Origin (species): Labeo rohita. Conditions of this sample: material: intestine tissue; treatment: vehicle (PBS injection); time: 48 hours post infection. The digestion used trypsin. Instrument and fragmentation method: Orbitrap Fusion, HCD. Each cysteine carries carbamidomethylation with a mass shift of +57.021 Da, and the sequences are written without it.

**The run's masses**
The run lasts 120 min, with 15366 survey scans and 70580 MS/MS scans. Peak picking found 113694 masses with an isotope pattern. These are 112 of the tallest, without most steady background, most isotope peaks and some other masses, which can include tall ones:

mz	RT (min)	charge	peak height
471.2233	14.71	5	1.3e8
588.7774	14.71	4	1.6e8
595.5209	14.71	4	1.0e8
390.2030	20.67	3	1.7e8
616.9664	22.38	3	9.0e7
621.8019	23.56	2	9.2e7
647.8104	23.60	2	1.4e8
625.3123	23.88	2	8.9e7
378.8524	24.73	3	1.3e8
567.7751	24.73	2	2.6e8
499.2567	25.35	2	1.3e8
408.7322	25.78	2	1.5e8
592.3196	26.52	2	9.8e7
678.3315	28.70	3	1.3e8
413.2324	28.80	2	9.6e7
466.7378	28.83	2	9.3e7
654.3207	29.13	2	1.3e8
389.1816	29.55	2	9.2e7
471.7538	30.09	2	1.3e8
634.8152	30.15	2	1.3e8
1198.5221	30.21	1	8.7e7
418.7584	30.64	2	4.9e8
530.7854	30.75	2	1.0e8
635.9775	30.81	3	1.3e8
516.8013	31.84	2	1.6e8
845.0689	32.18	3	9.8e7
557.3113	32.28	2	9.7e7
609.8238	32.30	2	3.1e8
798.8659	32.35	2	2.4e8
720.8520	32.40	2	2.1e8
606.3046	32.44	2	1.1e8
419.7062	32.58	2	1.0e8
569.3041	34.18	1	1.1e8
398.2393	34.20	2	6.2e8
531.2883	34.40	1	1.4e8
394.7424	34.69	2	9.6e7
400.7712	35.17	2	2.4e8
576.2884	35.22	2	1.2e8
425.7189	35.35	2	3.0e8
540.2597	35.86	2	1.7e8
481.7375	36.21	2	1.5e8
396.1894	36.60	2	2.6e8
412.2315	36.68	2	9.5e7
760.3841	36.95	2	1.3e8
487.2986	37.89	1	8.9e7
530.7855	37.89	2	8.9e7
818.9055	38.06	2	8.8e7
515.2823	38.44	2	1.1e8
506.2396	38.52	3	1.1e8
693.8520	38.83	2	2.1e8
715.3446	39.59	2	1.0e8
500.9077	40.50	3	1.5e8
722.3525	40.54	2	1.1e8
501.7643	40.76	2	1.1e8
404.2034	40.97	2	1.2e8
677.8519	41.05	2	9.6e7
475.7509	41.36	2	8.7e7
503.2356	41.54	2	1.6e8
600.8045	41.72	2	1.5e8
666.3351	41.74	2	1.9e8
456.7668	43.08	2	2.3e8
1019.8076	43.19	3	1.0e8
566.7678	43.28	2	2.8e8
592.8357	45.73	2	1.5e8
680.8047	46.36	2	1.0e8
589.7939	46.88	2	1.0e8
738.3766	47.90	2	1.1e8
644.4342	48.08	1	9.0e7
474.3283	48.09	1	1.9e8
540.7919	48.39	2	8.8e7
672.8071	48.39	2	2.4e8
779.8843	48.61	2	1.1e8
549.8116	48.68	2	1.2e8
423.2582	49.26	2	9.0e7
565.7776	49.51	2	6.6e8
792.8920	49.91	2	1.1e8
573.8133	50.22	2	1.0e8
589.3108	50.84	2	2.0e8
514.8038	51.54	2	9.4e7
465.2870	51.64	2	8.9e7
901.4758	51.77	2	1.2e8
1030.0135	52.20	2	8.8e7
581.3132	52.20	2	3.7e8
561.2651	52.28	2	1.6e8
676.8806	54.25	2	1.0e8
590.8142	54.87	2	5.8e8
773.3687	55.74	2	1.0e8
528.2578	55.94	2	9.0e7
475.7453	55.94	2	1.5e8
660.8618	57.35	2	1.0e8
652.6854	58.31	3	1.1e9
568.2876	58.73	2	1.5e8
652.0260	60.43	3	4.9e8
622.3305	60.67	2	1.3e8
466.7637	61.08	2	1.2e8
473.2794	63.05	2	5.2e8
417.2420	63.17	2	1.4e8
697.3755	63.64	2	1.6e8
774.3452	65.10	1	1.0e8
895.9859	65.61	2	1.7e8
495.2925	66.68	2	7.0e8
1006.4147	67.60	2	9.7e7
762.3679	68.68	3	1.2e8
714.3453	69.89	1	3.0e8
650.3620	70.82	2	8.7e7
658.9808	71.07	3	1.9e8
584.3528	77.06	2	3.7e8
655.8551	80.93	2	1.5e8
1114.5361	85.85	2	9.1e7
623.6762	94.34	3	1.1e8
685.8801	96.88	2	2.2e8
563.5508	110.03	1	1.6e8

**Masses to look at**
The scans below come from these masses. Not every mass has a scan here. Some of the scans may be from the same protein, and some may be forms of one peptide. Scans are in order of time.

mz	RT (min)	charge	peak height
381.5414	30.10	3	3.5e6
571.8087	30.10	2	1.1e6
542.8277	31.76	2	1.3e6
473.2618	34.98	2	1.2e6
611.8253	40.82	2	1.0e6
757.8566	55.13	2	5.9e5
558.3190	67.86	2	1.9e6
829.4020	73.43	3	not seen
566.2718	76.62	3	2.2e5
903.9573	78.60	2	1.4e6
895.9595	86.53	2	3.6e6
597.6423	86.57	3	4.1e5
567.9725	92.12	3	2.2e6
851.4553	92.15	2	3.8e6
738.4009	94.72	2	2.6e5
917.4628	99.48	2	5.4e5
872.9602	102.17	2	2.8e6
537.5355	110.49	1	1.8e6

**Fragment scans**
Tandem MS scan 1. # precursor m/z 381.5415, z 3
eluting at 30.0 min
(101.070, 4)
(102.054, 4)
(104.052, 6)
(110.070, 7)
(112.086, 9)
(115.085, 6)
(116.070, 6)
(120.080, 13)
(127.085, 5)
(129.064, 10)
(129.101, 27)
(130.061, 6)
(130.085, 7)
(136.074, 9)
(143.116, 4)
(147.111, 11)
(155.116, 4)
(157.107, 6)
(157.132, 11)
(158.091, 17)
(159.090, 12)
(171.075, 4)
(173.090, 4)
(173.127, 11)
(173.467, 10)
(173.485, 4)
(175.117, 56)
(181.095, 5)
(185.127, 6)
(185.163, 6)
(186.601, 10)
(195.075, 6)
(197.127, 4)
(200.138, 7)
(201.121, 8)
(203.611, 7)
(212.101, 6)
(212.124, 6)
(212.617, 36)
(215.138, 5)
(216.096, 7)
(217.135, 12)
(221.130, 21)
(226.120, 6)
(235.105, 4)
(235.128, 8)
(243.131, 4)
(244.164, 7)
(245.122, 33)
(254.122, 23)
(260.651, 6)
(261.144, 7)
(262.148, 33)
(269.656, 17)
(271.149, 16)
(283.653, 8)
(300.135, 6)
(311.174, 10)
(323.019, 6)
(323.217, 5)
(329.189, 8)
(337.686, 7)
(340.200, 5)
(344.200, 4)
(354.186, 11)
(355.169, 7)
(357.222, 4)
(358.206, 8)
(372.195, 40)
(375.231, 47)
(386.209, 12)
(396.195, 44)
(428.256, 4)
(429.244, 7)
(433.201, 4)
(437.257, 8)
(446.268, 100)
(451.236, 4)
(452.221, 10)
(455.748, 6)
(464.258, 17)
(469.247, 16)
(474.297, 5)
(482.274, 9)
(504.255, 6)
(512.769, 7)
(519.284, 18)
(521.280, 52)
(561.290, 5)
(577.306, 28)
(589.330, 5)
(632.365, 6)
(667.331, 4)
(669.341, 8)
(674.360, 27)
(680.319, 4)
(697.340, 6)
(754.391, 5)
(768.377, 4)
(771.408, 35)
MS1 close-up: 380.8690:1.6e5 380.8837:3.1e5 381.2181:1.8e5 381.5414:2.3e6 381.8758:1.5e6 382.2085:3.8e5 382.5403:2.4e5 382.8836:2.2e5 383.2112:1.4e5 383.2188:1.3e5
Call: TNRPPMALSR (firm)
Marked peaks:
- 175.117: y1
- 262.148: y2
- 375.231: y3
- 446.268: y4
- 577.306: y5
- 674.360: y6
- 337.686: y6++
- 771.408: y7
- 386.209: y7++
- 464.258: y8++
- 521.280: y9++
- 216.096: b2
- 372.195: b3
- 186.601: b3++
- 469.247: b4
- 235.128: b4++
- 283.653: b5++
- 697.340: b6
- 768.377: b7
- 157.107: y1-H2O
- 158.091: y1-NH3
- 245.122: y2-NH3
- 357.222: y3-H2O
- 358.206: y3-NH3
- 428.256: y4-H2O
- 429.244: y4-NH3
- 754.391: y7-NH3
- 455.748: y8-NH3++
- 512.769: y9-NH3++
- 354.186: b3-H2O
- 355.169: b3-NH3
- 451.236: b4-H2O
- 452.221: b4-NH3
- 226.120: b4-H2O++
- 344.200: a3
- 669.341: a6
- 157.132: internal AL-CO
- 173.127: internal LS-CO
- 185.127: internal AL
- 201.121: internal LS
- 271.149: internal NR
- 300.135: internal PMA
- 104.052: imm(M)
- 112.086: imm(R-NH3)

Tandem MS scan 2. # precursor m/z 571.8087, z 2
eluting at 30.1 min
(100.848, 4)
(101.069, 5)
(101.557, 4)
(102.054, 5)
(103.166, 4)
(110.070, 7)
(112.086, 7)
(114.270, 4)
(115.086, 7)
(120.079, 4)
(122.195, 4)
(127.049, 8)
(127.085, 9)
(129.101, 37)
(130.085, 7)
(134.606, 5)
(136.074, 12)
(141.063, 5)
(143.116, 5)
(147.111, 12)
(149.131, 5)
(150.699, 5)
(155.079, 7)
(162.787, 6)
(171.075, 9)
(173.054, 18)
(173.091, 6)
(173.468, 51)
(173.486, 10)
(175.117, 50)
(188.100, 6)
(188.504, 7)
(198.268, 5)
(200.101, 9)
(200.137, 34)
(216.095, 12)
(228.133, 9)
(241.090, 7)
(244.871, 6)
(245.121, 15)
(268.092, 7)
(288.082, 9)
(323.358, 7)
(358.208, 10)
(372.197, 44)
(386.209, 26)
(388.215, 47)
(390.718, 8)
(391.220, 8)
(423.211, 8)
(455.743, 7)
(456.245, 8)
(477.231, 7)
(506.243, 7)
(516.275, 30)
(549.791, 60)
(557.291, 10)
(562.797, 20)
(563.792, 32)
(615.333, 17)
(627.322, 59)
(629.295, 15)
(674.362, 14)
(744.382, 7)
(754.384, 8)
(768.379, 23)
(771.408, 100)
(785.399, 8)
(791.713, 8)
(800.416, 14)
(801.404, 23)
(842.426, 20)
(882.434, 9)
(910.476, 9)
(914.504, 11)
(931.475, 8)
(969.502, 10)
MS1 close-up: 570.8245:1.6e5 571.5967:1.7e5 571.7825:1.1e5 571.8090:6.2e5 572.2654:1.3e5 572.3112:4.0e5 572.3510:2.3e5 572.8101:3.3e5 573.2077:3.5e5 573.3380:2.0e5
The same neutral mass as scan 1, at another charge and at about the same time. Shared peaks include that scan's b2, b3, b7, y1, y6, y7 and y7++.
Call: TNRPPMALSR (firm)
Marked peaks:
- 175.117: y1
- 674.362: y6
- 771.408: y7
- 386.209: y7++
- 216.095: b2
- 372.197: b3
- 768.379: b7
- 245.121: y2-NH3
- 358.208: y3-NH3
- 754.384: y7-NH3
- 910.476: y8-NH3
- 455.743: y8-NH3++
- 188.100: a2
- 562.797: precursor-H2O++
- 112.086: imm(R-NH3)

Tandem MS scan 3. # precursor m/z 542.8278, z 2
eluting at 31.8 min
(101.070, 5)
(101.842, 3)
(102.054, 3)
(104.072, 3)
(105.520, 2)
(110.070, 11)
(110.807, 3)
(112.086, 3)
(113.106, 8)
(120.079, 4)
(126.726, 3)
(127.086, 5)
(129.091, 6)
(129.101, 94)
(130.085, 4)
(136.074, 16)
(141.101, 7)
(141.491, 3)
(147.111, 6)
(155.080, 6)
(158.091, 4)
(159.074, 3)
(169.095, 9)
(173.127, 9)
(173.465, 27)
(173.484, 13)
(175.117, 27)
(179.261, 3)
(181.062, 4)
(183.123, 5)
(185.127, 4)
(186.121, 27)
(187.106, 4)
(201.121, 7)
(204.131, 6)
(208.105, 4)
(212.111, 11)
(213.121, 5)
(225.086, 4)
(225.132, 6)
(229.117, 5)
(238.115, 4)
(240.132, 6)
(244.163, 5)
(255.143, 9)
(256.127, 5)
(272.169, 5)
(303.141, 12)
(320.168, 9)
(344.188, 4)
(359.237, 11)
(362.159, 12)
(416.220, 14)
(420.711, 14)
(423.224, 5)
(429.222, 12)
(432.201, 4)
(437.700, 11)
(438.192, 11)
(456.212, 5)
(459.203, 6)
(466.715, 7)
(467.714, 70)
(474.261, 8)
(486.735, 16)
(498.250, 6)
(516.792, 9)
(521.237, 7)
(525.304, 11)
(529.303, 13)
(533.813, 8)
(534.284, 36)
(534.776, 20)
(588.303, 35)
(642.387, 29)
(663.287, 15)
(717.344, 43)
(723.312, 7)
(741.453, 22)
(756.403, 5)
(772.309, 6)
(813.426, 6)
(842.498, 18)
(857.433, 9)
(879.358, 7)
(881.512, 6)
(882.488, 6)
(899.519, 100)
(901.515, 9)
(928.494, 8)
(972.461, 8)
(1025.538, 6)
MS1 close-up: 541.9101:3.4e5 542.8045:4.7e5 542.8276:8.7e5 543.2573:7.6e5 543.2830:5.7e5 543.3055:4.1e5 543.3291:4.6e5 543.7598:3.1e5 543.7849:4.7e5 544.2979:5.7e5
Call: GKGTVLLSGPR (firm)
Marked peaks:
- 175.117: y1
- 272.169: y2
- 416.220: y4
- 529.303: y5
- 642.387: y6
- 741.453: y7
- 842.498: y8
- 899.519: y9
- 186.121: b2
- 344.188: b4
- 158.091: y1-NH3
- 255.143: y2-NH3
- 881.512: y9-H2O
- 882.488: y9-NH3
- 169.095: b2-NH3
- 225.132: b3-H2O
- 533.813: precursor-H2O++
- 112.086: imm(R-NH3)

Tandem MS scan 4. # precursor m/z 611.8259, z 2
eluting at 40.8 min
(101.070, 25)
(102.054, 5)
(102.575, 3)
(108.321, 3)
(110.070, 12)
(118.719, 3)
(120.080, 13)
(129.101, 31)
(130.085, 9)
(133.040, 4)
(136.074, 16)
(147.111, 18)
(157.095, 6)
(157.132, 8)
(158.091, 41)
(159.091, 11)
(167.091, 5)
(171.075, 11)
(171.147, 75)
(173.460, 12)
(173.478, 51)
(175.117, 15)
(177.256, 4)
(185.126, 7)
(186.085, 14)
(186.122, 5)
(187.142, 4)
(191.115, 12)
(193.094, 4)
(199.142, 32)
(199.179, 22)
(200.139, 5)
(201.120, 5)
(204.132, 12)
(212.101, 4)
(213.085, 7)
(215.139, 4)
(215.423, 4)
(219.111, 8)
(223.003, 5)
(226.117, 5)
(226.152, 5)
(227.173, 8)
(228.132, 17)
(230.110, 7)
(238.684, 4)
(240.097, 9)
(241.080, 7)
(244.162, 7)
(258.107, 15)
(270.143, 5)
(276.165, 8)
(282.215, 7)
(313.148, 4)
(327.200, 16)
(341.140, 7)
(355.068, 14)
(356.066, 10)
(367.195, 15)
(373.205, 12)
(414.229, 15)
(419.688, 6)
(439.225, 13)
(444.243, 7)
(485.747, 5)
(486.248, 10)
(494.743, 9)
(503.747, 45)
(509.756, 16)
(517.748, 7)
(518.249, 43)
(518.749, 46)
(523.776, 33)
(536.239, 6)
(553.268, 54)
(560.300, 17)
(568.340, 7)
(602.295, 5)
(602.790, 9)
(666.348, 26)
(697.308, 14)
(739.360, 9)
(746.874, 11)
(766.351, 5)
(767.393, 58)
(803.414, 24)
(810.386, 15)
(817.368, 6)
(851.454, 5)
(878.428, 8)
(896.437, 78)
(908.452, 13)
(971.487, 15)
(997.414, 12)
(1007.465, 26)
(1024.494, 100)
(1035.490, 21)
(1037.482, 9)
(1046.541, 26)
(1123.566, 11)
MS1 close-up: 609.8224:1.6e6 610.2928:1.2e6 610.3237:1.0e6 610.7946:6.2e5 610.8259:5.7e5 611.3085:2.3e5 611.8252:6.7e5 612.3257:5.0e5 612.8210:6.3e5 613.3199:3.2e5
Call: VVQETINYTR (firm)
Marked peaks:
- 175.117: y1
- 276.165: y2
- 439.225: y3
- 553.268: y4
- 666.348: y5
- 767.393: y6
- 896.437: y7
- 1024.494: y8
- 1123.566: y9
- 199.142: b2
- 327.200: b3
- 158.091: y1-NH3
- 536.239: y4-NH3
- 878.428: y7-H2O
- 1007.465: y8-NH3
- 503.747: y8-H2O++
- 171.147: a2
- 187.142: internal TI-CO
- 200.139: internal VQ-CO
- 215.139: internal TI
- 228.132: internal VQ
- 230.110: internal QE-CO
- 240.097: internal QE-H2O
- 258.107: internal QE
- 101.070: imm(Q)
- 102.054: imm(E)
- 136.074: imm(Y)

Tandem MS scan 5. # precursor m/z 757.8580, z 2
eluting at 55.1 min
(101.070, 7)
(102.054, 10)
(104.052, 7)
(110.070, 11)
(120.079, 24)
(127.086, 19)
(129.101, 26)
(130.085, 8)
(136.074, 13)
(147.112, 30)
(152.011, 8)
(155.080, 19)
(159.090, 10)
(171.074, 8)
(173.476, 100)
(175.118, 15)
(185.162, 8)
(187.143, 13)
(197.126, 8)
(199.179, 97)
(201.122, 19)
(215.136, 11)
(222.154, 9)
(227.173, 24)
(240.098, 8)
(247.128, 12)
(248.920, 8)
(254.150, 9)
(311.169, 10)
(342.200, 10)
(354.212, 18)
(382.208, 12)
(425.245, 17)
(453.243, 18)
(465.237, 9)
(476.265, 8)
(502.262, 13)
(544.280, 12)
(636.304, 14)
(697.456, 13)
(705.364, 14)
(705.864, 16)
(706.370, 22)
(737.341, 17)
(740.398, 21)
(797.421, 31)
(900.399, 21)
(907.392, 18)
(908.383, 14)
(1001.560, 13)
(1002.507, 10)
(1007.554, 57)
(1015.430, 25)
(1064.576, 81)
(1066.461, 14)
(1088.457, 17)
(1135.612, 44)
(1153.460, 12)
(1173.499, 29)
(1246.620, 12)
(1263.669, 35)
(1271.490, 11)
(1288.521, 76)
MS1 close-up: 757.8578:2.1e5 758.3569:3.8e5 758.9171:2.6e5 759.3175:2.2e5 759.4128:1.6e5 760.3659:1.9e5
Call: TIERDYTSLCEK (fair)
Marked peaks:
- 147.112: y1
- 636.304: y5
- 737.341: y6
- 900.399: y7
- 1015.430: y8
- 215.136: b2
- 129.101: y1-H2O
- 130.085: y1-NH3
- 197.126: b2-H2O
- 187.143: a2
- 102.054: imm(E)
- 136.074: imm(Y)

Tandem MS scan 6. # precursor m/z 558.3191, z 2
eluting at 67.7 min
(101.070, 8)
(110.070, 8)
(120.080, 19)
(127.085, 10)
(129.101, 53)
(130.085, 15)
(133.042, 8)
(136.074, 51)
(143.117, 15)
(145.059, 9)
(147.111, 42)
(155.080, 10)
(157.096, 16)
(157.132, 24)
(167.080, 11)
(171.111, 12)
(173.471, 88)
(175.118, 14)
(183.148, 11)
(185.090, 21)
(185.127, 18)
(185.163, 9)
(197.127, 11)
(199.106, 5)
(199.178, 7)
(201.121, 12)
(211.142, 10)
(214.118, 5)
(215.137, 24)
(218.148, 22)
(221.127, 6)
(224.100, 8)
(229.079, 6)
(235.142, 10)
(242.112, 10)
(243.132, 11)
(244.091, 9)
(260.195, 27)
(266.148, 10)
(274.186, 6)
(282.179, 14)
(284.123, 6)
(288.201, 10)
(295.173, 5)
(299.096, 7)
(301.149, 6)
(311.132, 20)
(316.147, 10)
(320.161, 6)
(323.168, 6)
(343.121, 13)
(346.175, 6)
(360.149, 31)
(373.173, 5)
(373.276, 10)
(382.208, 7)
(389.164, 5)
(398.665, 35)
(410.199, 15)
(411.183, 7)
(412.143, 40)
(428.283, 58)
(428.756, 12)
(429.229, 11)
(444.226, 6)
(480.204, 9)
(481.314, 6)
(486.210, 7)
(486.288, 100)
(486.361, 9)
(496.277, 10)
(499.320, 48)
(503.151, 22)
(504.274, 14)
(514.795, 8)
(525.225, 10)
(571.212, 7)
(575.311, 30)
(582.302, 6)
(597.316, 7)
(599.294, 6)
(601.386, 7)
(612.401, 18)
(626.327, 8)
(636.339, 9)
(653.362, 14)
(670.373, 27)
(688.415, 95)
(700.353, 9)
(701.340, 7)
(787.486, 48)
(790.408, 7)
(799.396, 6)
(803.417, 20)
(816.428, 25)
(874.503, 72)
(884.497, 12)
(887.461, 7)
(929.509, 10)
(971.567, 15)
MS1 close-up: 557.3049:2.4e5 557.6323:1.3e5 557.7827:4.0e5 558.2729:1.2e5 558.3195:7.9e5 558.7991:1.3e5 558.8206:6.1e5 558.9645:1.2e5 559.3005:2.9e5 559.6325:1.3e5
Call: SGPSVSDLILK (firm)
Marked peaks:
- 147.111: y1
- 260.195: y2
- 373.276: y3
- 486.361: y4
- 601.386: y5
- 688.415: y6
- 787.486: y7
- 971.567: y9
- 486.288: y9++
- 514.795: y10++
- 145.059: b2
- 242.112: b3
- 129.101: y1-H2O
- 130.085: y1-NH3
- 428.756: y8-H2O++
- 224.100: b3-H2O
- 311.132: b4-H2O
- 410.199: b5-H2O
- 214.118: a3
- 316.147: internal SDL
- 389.164: internal SVSD
- 429.229: internal SDLI
- 599.294: internal PSVSDL

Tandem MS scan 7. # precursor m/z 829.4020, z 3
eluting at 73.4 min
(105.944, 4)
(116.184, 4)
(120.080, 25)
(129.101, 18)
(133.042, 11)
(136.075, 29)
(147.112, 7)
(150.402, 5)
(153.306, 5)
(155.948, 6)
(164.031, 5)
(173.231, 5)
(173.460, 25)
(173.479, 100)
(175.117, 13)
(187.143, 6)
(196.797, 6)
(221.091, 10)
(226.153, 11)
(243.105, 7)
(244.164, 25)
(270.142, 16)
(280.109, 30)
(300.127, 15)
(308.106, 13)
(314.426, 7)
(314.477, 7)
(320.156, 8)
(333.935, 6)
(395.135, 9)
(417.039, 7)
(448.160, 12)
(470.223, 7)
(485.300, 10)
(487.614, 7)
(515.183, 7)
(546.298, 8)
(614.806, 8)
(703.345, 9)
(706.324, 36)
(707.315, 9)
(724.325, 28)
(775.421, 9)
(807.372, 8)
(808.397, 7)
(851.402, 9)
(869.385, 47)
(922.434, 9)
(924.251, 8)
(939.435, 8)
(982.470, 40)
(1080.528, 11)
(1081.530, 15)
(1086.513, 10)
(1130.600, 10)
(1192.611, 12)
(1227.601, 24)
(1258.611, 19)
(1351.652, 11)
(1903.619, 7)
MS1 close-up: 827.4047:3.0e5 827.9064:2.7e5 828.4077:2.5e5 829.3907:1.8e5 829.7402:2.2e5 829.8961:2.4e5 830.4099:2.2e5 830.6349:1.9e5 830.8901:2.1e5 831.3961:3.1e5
Call: YGVPKPGLEDSDFVLYCQSGVR (good)
Marked peaks:
- 175.117: y1
- 546.298: y5
- 706.324: y6
- 869.385: y7
- 982.470: y8
- 1081.530: y9
- 614.806: y10++
- 221.091: b2
- 320.156: b3
- 1258.611: b12
- 703.345: b13++
- 707.315: y12-NH3++
- 120.080: imm(F)
- 133.042: imm(C(cam))
- 136.075: imm(Y)

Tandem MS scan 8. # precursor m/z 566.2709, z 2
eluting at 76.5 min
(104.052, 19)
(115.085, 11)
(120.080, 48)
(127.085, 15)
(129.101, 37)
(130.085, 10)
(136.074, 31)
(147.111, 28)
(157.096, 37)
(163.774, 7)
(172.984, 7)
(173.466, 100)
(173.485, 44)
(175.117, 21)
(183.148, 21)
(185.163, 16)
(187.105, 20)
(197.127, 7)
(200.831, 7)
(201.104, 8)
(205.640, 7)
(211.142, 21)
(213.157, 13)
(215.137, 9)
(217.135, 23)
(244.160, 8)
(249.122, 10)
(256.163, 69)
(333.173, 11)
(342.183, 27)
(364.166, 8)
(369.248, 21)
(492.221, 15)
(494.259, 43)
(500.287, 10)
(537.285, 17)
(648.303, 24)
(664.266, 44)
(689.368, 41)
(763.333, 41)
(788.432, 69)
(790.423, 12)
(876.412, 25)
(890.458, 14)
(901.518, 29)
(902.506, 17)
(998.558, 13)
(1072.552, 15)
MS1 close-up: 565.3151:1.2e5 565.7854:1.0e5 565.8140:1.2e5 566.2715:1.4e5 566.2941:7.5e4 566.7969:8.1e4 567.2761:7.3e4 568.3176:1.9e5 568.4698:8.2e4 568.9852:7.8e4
Call: unidentified

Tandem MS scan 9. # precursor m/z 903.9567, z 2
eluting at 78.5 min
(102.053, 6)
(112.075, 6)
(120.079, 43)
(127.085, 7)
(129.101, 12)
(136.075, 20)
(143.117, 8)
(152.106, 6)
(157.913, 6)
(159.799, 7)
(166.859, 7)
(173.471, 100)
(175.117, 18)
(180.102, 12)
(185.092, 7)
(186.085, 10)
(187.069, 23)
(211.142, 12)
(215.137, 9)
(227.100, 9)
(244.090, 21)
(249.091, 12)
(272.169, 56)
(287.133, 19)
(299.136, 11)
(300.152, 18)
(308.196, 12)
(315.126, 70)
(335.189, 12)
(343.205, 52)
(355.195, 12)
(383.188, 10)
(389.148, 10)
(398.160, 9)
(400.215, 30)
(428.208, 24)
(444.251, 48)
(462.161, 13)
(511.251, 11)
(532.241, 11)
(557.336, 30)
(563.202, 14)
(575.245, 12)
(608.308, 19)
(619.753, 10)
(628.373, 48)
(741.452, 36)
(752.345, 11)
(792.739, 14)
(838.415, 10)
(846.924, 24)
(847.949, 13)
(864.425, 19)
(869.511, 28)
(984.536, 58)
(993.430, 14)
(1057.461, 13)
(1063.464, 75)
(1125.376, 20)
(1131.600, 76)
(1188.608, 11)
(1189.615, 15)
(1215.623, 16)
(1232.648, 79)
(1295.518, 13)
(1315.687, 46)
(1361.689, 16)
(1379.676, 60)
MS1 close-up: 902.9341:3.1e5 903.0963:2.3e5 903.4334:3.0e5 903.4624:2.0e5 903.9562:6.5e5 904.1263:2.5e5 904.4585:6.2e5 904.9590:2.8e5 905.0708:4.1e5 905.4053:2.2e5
Call: AGGEIM(ox)TFDQLALTAPR (firm)
Marked peaks:
- 175.117: y1
- 272.169: y2
- 343.205: y3
- 444.251: y4
- 557.336: y5
- 628.373: y6
- 741.452: y7
- 869.511: y8
- 984.536: y9
- 1131.600: y10
- 1232.648: y11
- 1379.676: y12
- 186.085: b3
- 315.126: b4
- 428.208: b5
- 575.245: b6
- 1215.623: y11-NH3
- 1315.687: y12-CH4SO
- 287.133: a4
- 400.215: a5
- 187.069: internal GE
- 215.137: internal LT
- 244.090: internal DQ
- 300.152: internal GEI
- 102.053: imm(E)
- 120.079: imm(F)

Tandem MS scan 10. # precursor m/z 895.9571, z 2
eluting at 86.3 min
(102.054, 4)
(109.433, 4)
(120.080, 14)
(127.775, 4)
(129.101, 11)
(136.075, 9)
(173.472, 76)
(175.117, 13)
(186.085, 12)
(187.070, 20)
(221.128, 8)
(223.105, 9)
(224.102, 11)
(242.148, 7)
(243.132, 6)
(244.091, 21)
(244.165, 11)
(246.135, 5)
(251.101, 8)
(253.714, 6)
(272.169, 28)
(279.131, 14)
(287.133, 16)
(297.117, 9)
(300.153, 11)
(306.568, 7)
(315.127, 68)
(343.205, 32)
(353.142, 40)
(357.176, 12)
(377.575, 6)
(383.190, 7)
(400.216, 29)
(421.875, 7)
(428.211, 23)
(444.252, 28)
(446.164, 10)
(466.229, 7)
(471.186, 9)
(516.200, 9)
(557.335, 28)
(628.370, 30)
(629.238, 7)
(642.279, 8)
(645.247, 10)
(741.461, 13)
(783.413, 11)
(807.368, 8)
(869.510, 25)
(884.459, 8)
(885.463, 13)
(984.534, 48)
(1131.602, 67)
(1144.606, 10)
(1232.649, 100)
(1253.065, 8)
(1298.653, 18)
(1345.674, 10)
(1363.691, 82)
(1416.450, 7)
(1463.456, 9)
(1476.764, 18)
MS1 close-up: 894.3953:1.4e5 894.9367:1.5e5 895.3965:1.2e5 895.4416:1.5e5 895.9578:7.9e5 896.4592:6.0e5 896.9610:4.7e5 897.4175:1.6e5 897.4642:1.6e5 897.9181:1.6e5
Compared with scan 9, the neutral mass is about 16.00 Da lighter. Shared peaks include that scan's y4, y5, y6, y7, y8, y9, y10 and y11. Shifted by that mass: scan 9's y12 to 1363.691.
Call: AGGEIMTFDQLALTAPR (firm)
Marked peaks:
- 175.117: y1
- 272.169: y2
- 343.205: y3
- 444.252: y4
- 557.335: y5
- 628.370: y6
- 741.461: y7
- 869.510: y8
- 984.534: y9
- 1131.602: y10
- 1232.649: y11
- 1363.691: y12
- 1476.764: y13
- 186.085: b3
- 315.127: b4
- 428.211: b5
- 807.368: b8
- 1345.674: y12-H2O
- 297.117: b4-H2O
- 642.279: b7-H2O
- 287.133: a4
- 400.216: a5
- 187.070: internal GE
- 242.148: internal QL
- 243.132: internal EI
- 244.091: internal DQ
- 300.153: internal GEI
- 357.176: internal DQL
- 102.054: imm(E)
- 120.080: imm(F)

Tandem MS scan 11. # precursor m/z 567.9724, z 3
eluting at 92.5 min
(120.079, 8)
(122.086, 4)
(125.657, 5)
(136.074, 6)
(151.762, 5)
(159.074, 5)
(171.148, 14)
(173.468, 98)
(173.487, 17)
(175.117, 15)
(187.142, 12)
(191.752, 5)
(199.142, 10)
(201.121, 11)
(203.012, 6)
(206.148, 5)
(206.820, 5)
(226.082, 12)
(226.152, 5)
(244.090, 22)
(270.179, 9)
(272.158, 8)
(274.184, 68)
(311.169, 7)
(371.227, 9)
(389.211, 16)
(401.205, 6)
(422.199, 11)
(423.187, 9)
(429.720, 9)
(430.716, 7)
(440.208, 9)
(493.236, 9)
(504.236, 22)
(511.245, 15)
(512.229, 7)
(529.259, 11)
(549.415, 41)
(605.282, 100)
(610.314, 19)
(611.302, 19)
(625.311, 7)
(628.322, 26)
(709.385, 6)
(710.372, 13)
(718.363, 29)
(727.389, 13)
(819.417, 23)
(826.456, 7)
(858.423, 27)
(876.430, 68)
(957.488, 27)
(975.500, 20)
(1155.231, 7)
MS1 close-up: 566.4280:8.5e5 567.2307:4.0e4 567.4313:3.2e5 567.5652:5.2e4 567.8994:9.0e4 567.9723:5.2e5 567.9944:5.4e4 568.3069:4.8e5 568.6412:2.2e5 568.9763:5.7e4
Call: ENLTAVVVGTITDDVR (firm)
Marked peaks:
- 175.117: y1
- 274.184: y2
- 389.211: y3
- 504.236: y4
- 605.282: y5
- 718.363: y6
- 819.417: y7
- 876.430: y8
- 975.500: y9
- 244.090: b2
- 529.259: b5
- 628.322: b6
- 727.389: b7
- 826.456: b8
- 401.205: y7-H2O++
- 858.423: y8-H2O
- 957.488: y9-H2O
- 226.082: b2-H2O
- 440.208: b4-H2O
- 511.245: b5-H2O
- 512.229: b5-NH3
- 610.314: b6-H2O
- 611.302: b6-NH3
- 709.385: b7-H2O
- 159.074: internal GT
- 171.148: internal VV-CO
- 199.142: internal VV
- 270.179: internal AVV
- 272.158: internal TAV
- 371.227: internal TAVV

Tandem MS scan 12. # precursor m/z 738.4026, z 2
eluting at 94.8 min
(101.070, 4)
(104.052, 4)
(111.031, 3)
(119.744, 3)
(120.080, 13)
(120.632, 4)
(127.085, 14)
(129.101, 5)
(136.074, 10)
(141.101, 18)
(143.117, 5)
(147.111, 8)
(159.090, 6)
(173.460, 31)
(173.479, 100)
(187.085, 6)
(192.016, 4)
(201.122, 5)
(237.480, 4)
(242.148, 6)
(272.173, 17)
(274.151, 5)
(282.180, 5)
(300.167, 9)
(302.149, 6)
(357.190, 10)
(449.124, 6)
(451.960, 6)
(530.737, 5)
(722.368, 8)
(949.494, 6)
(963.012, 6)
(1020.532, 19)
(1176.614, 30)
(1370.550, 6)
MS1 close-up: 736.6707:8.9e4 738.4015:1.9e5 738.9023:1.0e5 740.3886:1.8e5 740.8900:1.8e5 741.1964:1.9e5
Call: LWGVANILTTMEK (firm)
Marked peaks:
- 147.111: y1
- 722.368: y6
- 949.494: y8
- 1020.532: y9
- 1176.614: y11
- 300.167: b2
- 357.190: b3
- 129.101: y1-H2O
- 272.173: a2
- 104.052: imm(M)
- 159.090: imm(W)

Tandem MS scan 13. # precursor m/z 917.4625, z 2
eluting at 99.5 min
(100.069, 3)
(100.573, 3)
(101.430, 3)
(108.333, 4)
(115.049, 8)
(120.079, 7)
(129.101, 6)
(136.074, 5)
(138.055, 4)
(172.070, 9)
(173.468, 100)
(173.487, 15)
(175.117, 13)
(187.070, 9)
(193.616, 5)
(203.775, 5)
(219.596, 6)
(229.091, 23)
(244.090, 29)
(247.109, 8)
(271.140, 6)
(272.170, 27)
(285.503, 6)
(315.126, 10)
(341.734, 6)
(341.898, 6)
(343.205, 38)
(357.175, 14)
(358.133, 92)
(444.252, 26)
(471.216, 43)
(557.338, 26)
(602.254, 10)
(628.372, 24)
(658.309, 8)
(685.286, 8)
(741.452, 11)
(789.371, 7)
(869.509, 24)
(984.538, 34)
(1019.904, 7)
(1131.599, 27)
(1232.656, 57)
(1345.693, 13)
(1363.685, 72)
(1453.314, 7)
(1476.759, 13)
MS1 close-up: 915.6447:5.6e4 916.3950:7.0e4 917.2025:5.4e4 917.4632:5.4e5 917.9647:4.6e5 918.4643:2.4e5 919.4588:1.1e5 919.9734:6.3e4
Compared with scan 10, this peptide measures about 43.01 Da heavier. Recurring here: that scan's y6, y7, y8, y9, y10, y11, y12 and y13. Shifted by that mass: scan 10's b3 to 229.091, b4 to 358.133, b5 to 471.216.
Call: (carb)-AGGEIMTFDQLALTAPR (good)
Marked peaks:
- 175.117: y1
- 272.170: y2
- 343.205: y3
- 444.252: y4
- 557.338: y5
- 628.372: y6
- 741.452: y7
- 869.509: y8
- 984.538: y9
- 1131.599: y10
- 1232.656: y11
- 1363.685: y12
- 1476.759: y13
- 115.049: b1
- 172.070: b2
- 229.091: b3
- 358.133: b4
- 471.216: b5
- 602.254: b6
- 1345.693: y12-H2O
- 685.286: b7-H2O
- 187.070: internal GE
- 244.090: internal DQ
- 357.175: internal DQL
- 120.079: imm(F)

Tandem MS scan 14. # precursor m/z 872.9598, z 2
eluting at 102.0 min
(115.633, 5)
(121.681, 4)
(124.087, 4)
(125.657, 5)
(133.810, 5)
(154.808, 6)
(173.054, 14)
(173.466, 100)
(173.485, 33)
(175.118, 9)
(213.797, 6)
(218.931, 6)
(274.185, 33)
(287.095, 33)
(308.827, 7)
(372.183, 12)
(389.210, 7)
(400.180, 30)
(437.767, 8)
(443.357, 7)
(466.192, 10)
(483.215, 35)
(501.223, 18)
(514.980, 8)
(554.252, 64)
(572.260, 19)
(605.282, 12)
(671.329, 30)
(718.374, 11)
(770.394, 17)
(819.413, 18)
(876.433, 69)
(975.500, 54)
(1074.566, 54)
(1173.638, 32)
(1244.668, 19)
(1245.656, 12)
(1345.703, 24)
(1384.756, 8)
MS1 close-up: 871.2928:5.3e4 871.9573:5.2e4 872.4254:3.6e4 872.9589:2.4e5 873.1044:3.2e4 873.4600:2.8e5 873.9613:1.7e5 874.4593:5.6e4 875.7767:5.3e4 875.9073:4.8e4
Relative to scan 11, this peptide measures about 43.01 Da heavier. Shared peaks include that scan's y1, y2, y3, y5, y6, y7, y8 and y9. Shifted by that mass: scan 11's b2 to 287.095, b5 to 572.260, b6 to 671.329, b7 to 770.394.
Call: (carb)-ENLTAVVVGTITDDVR (good)
Marked peaks:
- 175.118: y1
- 274.185: y2
- 389.210: y3
- 605.282: y5
- 718.374: y6
- 819.413: y7
- 876.433: y8
- 975.500: y9
- 1074.566: y10
- 1173.638: y11
- 1244.668: y12
- 1345.703: y13
- 173.054: b1
- 287.095: b2
- 400.180: b3
- 501.223: b4
- 572.260: b5
- 671.329: b6
- 770.394: b7
- 483.215: b4-H2O
- 554.252: b5-H2O
- 372.183: a3

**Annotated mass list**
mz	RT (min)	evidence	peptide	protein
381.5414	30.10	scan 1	TNRPPMALSR	60S ribosomal L18 (A0A498NPB6)
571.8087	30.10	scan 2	TNRPPMALSR	60S ribosomal L18 (A0A498NPB6)
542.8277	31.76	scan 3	GKGTVLLSGPR	60S ribosomal L18 (A0A498NPB6)
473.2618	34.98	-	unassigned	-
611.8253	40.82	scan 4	VVQETINYTR	Acyl-CoA dehydrogenase 6 (A0ABQ8LRD0)
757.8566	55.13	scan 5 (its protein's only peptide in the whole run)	TIERDYTSLCEK (uncertain)	G-coupled receptor kinase 4 (A0A498MED3), if the peptide is right (rests on one peptide)
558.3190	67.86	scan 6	SGPSVSDLILK	Histone H1 (A0A498MHP3)
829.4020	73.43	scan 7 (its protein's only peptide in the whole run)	YGVPKPGLEDSDFVLYCQSGVR	Thiosulfate sulfurtransferase rhodanese-like domain-containing 1 (A0A498P0D3) (rests on one peptide)
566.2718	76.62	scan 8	unassigned	-
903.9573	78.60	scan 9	AGGEIM(ox)TFDQLALTAPR	60S ribosomal L18 (A0A498NPB6)
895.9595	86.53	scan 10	AGGEIMTFDQLALTAPR	60S ribosomal L18 (A0A498NPB6)
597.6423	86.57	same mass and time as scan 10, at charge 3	AGGEIMTFDQLALTAPR	60S ribosomal L18 (A0A498NPB6)
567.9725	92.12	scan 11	ENLTAVVVGTITDDVR	60S ribosomal L18 (A0A498NPB6)
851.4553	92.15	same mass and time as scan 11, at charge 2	ENLTAVVVGTITDDVR	60S ribosomal L18 (A0A498NPB6)
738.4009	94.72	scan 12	LWGVANILTTMEK	Acyl-CoA dehydrogenase 6 (A0ABQ8LRD0)
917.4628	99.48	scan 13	(carb)-AGGEIMTFDQLALTAPR	60S ribosomal L18 (A0A498NPB6)
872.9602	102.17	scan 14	(carb)-ENLTAVVVGTITDDVR	60S ribosomal L18 (A0A498NPB6)
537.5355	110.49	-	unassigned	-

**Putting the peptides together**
- Scans 1, 2, 3, 9, 10, 11, 13 and 14: 4 peptides of 60S ribosomal L18 (ROHU_015637, A0A498NPB6). These scans cover residues 236-245, 256-271 and 296-323 of its 368 residues.
- Scans 4 and 12: 2 peptides of Acyl-CoA dehydrogenase 6 (H4Q32_006142, A0ABQ8LRD0). These scans cover residues 293-315 of its 445 residues.